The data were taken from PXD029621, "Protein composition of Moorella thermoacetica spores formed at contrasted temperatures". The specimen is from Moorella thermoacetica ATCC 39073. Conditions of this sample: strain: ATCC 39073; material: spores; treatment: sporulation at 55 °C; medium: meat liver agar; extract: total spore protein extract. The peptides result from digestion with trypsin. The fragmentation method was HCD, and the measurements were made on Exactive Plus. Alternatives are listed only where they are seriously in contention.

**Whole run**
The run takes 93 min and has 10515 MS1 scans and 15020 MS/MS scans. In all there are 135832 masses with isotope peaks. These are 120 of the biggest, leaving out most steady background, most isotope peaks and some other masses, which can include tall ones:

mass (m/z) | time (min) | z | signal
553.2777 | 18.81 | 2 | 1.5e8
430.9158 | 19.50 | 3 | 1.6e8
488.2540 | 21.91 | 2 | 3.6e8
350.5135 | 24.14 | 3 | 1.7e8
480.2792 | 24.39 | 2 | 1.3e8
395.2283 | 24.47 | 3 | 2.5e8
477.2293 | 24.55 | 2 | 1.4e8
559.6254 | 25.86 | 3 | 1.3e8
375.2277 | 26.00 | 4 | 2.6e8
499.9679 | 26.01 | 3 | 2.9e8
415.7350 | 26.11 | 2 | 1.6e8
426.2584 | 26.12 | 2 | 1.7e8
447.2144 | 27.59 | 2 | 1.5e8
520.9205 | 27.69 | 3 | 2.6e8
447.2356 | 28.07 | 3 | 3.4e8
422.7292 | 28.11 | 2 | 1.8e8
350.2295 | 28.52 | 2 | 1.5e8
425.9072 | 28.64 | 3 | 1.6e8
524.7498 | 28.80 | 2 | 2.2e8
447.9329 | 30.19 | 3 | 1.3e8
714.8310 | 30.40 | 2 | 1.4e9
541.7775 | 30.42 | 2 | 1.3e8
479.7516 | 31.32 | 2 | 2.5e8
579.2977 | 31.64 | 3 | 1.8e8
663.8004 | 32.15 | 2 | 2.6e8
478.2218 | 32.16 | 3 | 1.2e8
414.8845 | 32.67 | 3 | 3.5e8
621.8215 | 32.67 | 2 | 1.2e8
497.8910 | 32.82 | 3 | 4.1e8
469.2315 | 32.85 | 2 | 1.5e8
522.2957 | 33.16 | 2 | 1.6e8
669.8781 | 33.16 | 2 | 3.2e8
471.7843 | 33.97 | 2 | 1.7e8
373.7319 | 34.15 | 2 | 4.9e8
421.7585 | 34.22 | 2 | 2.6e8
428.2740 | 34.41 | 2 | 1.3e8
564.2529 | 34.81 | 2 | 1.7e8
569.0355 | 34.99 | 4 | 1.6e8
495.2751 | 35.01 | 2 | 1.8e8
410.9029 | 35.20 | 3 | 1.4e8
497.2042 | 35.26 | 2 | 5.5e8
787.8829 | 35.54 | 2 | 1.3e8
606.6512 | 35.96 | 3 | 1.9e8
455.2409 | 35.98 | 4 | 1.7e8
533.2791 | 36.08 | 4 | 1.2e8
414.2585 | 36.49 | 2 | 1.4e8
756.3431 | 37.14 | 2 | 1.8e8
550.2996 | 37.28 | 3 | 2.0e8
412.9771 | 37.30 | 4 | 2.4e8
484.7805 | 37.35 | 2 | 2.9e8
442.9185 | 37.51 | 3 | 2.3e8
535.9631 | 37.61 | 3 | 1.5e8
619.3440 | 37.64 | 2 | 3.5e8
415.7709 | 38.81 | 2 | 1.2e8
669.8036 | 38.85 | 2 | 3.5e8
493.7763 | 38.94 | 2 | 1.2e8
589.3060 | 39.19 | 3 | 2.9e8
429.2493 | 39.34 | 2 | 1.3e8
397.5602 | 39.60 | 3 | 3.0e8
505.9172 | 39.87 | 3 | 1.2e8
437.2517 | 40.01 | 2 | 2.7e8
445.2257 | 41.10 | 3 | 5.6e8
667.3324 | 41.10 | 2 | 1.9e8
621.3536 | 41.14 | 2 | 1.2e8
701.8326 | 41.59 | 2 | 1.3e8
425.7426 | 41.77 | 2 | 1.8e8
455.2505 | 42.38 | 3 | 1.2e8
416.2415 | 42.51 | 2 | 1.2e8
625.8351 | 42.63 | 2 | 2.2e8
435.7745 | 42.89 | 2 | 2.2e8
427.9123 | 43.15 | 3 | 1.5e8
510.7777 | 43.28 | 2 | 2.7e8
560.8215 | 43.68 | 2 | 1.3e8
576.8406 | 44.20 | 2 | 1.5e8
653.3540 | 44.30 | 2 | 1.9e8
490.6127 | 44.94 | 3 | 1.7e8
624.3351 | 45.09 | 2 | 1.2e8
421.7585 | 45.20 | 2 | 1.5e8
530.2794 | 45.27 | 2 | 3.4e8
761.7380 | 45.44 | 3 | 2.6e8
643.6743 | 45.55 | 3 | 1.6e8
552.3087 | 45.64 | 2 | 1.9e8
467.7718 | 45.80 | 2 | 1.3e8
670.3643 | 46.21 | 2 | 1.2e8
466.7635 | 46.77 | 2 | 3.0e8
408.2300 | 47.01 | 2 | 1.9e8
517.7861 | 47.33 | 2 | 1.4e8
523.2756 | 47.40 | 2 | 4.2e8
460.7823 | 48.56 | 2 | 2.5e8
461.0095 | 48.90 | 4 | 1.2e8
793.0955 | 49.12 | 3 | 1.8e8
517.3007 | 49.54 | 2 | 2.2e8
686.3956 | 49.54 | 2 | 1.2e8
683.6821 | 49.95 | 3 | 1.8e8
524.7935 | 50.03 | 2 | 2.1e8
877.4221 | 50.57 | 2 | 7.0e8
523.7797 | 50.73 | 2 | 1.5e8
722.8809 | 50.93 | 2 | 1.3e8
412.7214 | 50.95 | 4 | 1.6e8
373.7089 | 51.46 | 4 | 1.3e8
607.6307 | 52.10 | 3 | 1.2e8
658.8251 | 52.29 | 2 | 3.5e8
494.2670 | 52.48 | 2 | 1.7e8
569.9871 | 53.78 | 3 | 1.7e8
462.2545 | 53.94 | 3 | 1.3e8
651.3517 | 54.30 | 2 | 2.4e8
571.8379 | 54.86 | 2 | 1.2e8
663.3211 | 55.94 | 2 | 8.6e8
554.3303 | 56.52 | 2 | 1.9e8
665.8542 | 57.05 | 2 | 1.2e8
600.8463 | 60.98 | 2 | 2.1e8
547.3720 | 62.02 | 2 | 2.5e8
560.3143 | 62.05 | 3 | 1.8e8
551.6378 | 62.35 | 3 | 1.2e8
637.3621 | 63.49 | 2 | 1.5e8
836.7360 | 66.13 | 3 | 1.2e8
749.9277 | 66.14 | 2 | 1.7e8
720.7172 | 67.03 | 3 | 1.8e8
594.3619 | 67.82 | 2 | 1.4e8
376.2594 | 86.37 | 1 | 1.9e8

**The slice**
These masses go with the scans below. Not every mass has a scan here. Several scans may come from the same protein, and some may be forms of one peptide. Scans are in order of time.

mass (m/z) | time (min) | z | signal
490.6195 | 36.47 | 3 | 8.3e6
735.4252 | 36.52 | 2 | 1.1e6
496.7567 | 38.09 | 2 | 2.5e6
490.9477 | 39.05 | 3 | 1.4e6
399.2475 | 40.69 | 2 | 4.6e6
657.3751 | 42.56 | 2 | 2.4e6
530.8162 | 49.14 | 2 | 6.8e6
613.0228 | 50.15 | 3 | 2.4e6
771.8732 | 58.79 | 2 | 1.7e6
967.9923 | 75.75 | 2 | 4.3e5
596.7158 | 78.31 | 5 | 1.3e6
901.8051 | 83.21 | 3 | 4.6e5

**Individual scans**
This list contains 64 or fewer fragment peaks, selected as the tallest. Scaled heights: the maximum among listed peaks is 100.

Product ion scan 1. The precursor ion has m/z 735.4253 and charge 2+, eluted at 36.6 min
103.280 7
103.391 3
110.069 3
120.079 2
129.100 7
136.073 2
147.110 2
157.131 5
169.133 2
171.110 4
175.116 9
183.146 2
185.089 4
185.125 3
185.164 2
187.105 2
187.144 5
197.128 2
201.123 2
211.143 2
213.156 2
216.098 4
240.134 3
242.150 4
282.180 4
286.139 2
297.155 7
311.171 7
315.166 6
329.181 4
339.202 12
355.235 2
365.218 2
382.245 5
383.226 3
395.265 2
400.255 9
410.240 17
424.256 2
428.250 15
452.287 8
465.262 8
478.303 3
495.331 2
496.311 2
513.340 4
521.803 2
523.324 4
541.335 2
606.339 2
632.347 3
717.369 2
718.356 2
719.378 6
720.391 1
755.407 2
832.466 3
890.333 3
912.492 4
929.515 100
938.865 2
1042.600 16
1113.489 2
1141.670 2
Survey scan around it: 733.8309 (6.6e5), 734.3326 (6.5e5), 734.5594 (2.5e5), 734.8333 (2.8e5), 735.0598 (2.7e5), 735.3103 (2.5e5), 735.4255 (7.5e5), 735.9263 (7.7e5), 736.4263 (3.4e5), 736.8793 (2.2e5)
Fragment ions: y1 = 175.12; y6 = 632.35; y7 = 719.38; y8 = 832.47; y9 = 929.52; y9²⁺ = 465.26; y10 = 1042.60; y10²⁺ = 521.80; y11 = 1141.67; b2 = 171.11; b3 = 242.15; b4 = 329.18; b5 = 428.25; b6 = 541.34; y9-NH3 = 912.49; y12-NH3²⁺ = 606.34; b4-H2O = 311.17; b5-H2O = 410.24; b6-H2O = 523.32; a5 = 400.26; a6 = 513.34; int. IS = 201.12; int. IP = 211.14; int. NT = 216.10; int. GASV = 315.17
Interpretation: LGASVIPISGGNTKR
Probability: 99%
Other contenders: none

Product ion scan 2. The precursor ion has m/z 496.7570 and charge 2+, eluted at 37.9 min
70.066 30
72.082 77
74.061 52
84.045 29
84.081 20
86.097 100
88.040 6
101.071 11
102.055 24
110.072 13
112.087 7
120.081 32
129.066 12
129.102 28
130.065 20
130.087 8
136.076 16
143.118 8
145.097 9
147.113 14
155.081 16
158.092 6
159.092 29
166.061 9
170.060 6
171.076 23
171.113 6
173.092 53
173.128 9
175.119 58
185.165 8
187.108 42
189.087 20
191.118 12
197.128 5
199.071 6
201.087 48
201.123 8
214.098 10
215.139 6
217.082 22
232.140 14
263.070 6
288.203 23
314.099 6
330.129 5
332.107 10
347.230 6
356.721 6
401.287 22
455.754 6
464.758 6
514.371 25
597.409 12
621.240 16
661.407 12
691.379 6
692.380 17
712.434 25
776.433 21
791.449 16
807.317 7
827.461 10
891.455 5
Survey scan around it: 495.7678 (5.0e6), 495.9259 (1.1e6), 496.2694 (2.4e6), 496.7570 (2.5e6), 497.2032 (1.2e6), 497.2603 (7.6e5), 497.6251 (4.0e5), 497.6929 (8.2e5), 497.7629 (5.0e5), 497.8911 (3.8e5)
Fragment ions: y1 = 175.12; y2 = 288.20; y3 = 401.29; y4 = 514.37; y5 = 661.41; y6 = 776.43; y7 = 891.46; b2 = 217.08; b3 = 332.11; y1-NH3 = 158.09; y5-CH4SO = 597.41; y6-CH4SO = 712.43; y7-CH4SO = 827.46; b2-H2O = 199.07; b3-H2O = 314.10; a1 = 74.06; a2 = 189.09; p-CH4SO²⁺ = 464.76; imm. L/I = 86.10; imm. D = 88.04; imm. R-NH3 = 112.09
Interpretation: TDDM(+15.99)LIIR
Probability: 99%
Other contenders: none

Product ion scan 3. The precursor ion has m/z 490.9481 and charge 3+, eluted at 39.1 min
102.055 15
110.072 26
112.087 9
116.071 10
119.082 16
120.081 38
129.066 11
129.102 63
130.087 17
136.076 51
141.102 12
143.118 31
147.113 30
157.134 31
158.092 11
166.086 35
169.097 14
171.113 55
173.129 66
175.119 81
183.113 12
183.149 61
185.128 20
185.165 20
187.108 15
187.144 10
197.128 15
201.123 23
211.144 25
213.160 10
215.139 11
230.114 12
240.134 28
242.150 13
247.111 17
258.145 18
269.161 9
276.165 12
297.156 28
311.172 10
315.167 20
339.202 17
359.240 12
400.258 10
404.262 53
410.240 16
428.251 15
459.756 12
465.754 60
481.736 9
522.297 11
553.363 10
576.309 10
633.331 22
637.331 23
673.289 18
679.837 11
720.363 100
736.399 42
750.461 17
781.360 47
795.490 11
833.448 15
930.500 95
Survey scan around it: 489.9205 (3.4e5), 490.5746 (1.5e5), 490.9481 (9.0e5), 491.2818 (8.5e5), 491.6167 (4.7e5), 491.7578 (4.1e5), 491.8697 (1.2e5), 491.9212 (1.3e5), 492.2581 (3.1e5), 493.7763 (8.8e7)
Relative to scan 1, this peptide measures about 0.99 Da heavier. Shared peaks include scan 1's b2, b3, b5 and y1. Moved by the same mass, divided by the ion's charge: scan 1's y6 to 633.33, y7 to 720.36, y8 to 833.45, y9 to 930.50, y9²⁺ to 465.75.
Fragment ions: y1 = 175.12; y3 = 404.26; y5 = 576.31; y6 = 633.33; y7 = 720.36; y8 = 833.45; y9 = 930.50; y9²⁺ = 465.75; y10²⁺ = 522.30; b2 = 171.11; b3 = 242.15; b5 = 428.25; y1-NH3 = 158.09; b4-H2O = 311.17; b5-H2O = 410.24; a2 = 143.12; a5 = 400.26; int. ASV-H2O = 240.13; int. ASV = 258.15; int. GASV = 315.17; imm. R-NH3 = 112.09
Interpretation: LGASVIPISGGN(+0.98)TKR
Probability: 98%
Other contenders: none

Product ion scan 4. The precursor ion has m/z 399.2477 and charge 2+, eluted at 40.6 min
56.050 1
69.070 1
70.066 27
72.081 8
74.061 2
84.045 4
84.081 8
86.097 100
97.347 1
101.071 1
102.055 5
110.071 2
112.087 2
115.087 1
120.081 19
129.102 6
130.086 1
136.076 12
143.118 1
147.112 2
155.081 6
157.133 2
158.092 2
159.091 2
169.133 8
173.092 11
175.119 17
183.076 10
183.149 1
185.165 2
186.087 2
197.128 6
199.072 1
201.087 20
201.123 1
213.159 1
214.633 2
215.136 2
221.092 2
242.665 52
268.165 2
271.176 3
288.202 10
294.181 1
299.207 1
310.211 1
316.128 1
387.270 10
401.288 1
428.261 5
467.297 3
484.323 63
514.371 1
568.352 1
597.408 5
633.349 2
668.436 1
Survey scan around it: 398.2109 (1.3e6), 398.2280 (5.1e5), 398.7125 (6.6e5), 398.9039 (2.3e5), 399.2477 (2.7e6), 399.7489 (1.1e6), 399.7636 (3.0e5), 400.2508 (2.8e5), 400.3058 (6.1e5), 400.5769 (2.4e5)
Fragment ions: y1 = 175.12; y2 = 288.20; y3 = 387.27; y4 = 484.32; y4²⁺ = 242.67; y5 = 597.41; y5²⁺ = 299.21; b2 = 201.09; y1-NH3 = 158.09; y2-NH3 = 271.18; y4-NH3 = 467.30; b2-H2O = 183.08; a1 = 102.06; a2 = 173.09; int. PV-CO = 169.13; int. VI-CO = 185.17; int. PV = 197.13; int. VI = 213.16; int. LPV = 310.21; imm. P = 70.07; imm. V = 72.08; imm. E-H2O = 84.05; imm. L/I = 86.10; imm. R-NH3 = 112.09
Interpretation: EALPVIR
Probability: 50%
Other contenders: EALPVLR [50%]
Mass alone cannot separate the I and L versions.

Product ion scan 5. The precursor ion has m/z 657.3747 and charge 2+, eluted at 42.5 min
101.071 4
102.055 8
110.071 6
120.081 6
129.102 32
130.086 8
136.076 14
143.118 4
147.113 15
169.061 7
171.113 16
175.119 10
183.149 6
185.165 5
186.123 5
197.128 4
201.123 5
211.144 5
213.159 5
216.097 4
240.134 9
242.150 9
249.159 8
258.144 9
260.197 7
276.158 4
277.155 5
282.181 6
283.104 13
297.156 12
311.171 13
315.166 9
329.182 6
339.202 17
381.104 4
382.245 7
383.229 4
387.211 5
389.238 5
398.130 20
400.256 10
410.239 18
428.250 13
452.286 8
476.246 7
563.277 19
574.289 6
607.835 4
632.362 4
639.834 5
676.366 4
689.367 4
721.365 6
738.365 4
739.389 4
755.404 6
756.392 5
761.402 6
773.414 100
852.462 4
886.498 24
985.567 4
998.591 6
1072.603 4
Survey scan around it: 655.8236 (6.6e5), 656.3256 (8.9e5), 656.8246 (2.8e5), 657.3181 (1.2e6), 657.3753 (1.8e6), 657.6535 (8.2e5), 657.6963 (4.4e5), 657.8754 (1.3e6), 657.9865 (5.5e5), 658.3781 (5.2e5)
Compared with scan 1, the neutral mass is about 156.10 Da lighter. Shared peaks include that scan's b2, b3, b4 and b5. Shifted by that mass, divided by the ion's charge: that scan's y6 to 476.25 (y5 here), y7 to 563.28 (y6 here), y8 to 676.37 (y7 here), y9 to 773.41 (y8 here), y9²⁺ to 387.21 (y8²⁺ here).
Fragment ions: y1 = 147.11; y5 = 476.25; y6 = 563.28; y7 = 676.37; y8 = 773.41; y8²⁺ = 387.21; y9 = 886.50; y10 = 985.57; y11 = 1072.60; b2 = 171.11; b3 = 242.15; b4 = 329.18; b5 = 428.25; y1-H2O = 129.10; y1-NH3 = 130.09; y8-H2O = 755.40; y8-NH3 = 756.39; b4-H2O = 311.17; b5-H2O = 410.24; a2 = 143.12; a5 = 400.26; int. IP-CO = 183.15; int. VI-CO = 185.17; int. IS = 201.12; int. IP = 211.14; int. VI = 213.16; int. NT = 216.10; int. ASV-H2O = 240.13; int. ASV = 258.14; int. GASV = 315.17
Interpretation: LGASVIPISGGNTK
Probability: 99%
Other contenders: none

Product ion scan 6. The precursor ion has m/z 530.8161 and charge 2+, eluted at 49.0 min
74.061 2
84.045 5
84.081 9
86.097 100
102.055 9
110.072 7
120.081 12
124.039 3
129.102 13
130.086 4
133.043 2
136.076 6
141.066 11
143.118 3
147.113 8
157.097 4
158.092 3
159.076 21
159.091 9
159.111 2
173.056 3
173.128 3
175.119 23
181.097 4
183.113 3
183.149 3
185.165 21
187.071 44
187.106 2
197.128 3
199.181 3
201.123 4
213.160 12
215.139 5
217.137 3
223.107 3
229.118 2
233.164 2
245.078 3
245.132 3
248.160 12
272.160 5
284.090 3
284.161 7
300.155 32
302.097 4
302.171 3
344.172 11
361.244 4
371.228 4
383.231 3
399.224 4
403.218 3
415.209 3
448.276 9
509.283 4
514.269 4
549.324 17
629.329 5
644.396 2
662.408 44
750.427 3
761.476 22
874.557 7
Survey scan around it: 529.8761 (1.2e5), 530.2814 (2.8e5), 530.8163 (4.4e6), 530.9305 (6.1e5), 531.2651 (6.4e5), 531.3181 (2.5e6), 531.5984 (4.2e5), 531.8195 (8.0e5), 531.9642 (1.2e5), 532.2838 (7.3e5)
Fragment ions: y1 = 147.11; y2 = 248.16; y3 = 361.24; y4 = 448.28; y5 = 549.32; y6 = 662.41; y7 = 761.48; y8 = 874.56; b2 = 187.07; b3 = 300.16; b4 = 399.22; y1-H2O = 129.10; y1-NH3 = 130.09; y6-H2O = 644.40; a2 = 159.08; a3 = 272.16; a4 = 371.23; int. SL-CO = 173.13; int. SL-H2O = 183.11; int. LV-CO = 185.17; int. IT-H2O = 197.13; int. SL = 201.12; int. LV = 213.16; int. IT = 215.14; int. ITS-H2O = 284.16; int. ITS = 302.17; int. TSLT = 403.22; imm. T = 74.06; imm. E-H2O = 84.05; imm. K-NH3 = 84.08; imm. L/I = 86.10; imm. E = 102.06
Interpretation: GELVITSLTK
Probability: 99%
Other contenders: none

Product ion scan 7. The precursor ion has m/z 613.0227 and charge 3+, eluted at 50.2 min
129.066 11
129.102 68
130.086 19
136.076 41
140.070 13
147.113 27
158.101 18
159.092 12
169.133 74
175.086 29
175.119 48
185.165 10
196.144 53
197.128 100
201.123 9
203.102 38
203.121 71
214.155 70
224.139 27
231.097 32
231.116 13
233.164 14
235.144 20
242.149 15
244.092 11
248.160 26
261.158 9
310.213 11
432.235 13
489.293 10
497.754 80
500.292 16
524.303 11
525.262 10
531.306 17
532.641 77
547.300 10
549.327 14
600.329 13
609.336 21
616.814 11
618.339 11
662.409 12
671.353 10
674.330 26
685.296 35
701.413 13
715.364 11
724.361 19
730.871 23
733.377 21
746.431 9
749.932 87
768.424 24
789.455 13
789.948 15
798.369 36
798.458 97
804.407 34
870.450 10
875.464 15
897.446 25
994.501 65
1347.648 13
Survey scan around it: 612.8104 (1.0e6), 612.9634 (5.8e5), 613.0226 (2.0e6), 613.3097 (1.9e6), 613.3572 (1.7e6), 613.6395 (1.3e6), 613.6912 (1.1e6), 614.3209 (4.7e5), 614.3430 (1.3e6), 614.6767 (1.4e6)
Compared with scan 6, this peptide measures about 776.43 Da heavier. Recurring here: scan 6's y1, y2, y5 and y6.
Fragment ions: y1 = 147.11; y2 = 248.16; y5 = 549.33; y6 = 662.41; y14²⁺ = 749.93; y14³⁺ = 500.29; y15²⁺ = 798.46; y15³⁺ = 532.64; b2 = 242.15; y1-H2O = 129.10; y1-NH3 = 130.09; y15-H2O²⁺ = 789.46; y15-NH3²⁺ = 789.95; b2-H2O = 224.14; a2 = 214.16
Interpretation: QLPPGQRGELVITSLTK
Probability: 90%
Other contenders: none

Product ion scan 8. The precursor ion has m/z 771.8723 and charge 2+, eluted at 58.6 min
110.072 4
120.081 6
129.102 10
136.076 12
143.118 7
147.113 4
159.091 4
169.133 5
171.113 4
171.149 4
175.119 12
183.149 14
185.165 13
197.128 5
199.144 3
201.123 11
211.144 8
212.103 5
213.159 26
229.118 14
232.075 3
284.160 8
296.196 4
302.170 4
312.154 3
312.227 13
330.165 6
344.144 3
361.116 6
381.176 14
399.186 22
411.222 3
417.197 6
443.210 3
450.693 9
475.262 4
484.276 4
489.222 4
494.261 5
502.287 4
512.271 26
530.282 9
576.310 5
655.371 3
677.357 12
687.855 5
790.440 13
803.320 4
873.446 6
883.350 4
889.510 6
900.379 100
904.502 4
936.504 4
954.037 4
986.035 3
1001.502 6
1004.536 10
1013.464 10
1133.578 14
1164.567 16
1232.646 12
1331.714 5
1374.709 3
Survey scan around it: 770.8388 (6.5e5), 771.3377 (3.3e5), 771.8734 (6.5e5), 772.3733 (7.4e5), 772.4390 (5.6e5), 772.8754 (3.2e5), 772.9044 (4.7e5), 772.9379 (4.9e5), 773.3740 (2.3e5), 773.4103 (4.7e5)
Fragment ions: y1 = 175.12; y4 = 489.22; y7 = 803.32; y8 = 900.38; y8²⁺ = 450.69; y9 = 1013.46; b2 = 229.12; b3 = 330.17; b4 = 417.20; b5 = 530.28; y8-NH3 = 883.35; b3-H2O = 312.15; b4-H2O = 399.19; b5-H2O = 512.27; a2 = 201.12; a3 = 302.17; a5 = 502.29; int. IP-CO = 183.15; int. IP = 211.14
Interpretation: DITSLIPGPC(+57.02)PC(+57.02)GR
Probability: 99%
Other contenders: none
Probable co-eluting peptide: VLVVEDVITTGGSVR [z=2] - b2 = 213.16; b3 = 312.23; y5 = 475.26; y6 = 576.31; y7 = 677.36; y8 = 790.44; y9 = 889.51; y10 = 1004.54; y11 = 1133.58; y12 = 1232.65; y13 = 1331.71

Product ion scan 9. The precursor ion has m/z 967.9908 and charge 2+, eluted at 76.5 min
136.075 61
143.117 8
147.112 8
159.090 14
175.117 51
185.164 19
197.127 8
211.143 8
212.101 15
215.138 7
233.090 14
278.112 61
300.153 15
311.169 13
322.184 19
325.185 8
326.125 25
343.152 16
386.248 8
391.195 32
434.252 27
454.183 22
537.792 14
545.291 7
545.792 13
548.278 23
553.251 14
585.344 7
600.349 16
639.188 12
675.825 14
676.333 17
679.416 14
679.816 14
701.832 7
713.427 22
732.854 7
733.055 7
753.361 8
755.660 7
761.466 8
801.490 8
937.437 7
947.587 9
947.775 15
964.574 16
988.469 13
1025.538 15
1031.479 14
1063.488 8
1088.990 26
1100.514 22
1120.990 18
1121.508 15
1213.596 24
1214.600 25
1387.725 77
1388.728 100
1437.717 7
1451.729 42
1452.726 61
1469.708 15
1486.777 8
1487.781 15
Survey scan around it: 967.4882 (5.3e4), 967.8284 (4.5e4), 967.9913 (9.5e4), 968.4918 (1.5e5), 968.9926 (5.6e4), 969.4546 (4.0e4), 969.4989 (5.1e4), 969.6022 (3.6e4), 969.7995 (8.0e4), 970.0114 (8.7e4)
Fragment ions: none
Interpretation: unknown

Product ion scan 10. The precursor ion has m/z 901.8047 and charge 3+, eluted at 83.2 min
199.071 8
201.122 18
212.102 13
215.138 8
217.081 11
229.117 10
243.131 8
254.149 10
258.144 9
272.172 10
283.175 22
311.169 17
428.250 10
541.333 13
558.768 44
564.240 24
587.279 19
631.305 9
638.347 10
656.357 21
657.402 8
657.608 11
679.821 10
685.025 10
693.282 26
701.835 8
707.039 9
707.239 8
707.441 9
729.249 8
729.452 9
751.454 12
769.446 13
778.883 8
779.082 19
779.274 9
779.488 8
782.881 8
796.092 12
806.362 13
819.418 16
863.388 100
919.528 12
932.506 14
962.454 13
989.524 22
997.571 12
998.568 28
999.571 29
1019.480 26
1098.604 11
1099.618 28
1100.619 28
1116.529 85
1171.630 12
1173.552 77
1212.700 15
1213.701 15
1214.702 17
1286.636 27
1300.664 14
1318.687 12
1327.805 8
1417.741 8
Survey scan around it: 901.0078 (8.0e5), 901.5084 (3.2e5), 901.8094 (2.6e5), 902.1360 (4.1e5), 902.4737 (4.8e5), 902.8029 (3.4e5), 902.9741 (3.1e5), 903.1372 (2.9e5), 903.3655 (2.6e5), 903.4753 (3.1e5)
Fragment ions: y4 = 564.24; y5 = 693.28; y6 = 806.36; y7 = 863.39; y8 = 962.45; y9 = 1019.48; y10 = 1116.53; y10²⁺ = 558.77; y11 = 1173.55; y11²⁺ = 587.28; y12 = 1286.64; b6 = 541.33; b7 = 656.36; b8 = 769.45; b9 = 932.51; b10 = 989.52; b13 = 1318.69; b14 = 1417.74; y2-H2O = 258.14; b7-H2O = 638.35; b12-H2O = 1171.63; b13-H2O = 1300.66; int. SE-H2O = 199.07; int. IS = 201.12; int. GPG = 212.10; int. IE-CO = 215.14; int. SE = 217.08; int. DI = 229.12; int. IE = 243.13; int. PGV = 254.15; int. GPGV = 311.17
Interpretation: LGISAVDIYGLSEVIGPGVGIEC(+57.02)QEK
Probability: 99%
Other contenders: none

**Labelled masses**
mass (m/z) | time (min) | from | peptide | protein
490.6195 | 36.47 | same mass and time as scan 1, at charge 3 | LGASVIPISGGNTKR | Phenylacetate-coenzyme A ligase (Q2RL46)
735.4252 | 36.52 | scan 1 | LGASVIPISGGNTKR | Phenylacetate-coenzyme A ligase (Q2RL46)
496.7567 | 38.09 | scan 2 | TDDM(+15.99)LIIR | Phenylacetate-coenzyme A ligase (Q2RL46)
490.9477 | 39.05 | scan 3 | LGASVIPISGGN(+0.98)TKR | Phenylacetate-coenzyme A ligase (Q2RL46)
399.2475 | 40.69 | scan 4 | EALPVIR (I or L uncertain) | Phenylacetate-coenzyme A ligase (Q2RL46)
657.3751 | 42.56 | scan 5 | LGASVIPISGGNTK | Phenylacetate-coenzyme A ligase (Q2RL46)
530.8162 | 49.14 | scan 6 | GELVITSLTK | Phenylacetate-coenzyme A ligase (Q2RL46)
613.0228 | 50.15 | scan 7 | QLPPGQRGELVITSLTK | Phenylacetate-coenzyme A ligase (Q2RL46)
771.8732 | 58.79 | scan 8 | DITSLIPGPC(+57.02)PC(+57.02)GR | Phenylacetate-coenzyme A ligase (Q2RL46)
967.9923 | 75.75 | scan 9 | unassigned | -
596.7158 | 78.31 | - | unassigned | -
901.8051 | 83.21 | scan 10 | LGISAVDIYGLSEVIGPGVGIEC(+57.02)QEK | Phenylacetate-coenzyme A ligase (Q2RL46)

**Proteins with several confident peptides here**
- Scans 1, 2, 3, 4, 5, 6, 7, 8 and 10: 8 peptides of Phenylacetate-coenzyme A ligase (Moth_0513, Q2RL46). These scans cover residues 151-165, 226-251, 273-296, 301-314 and 326-333 of its 432 residues.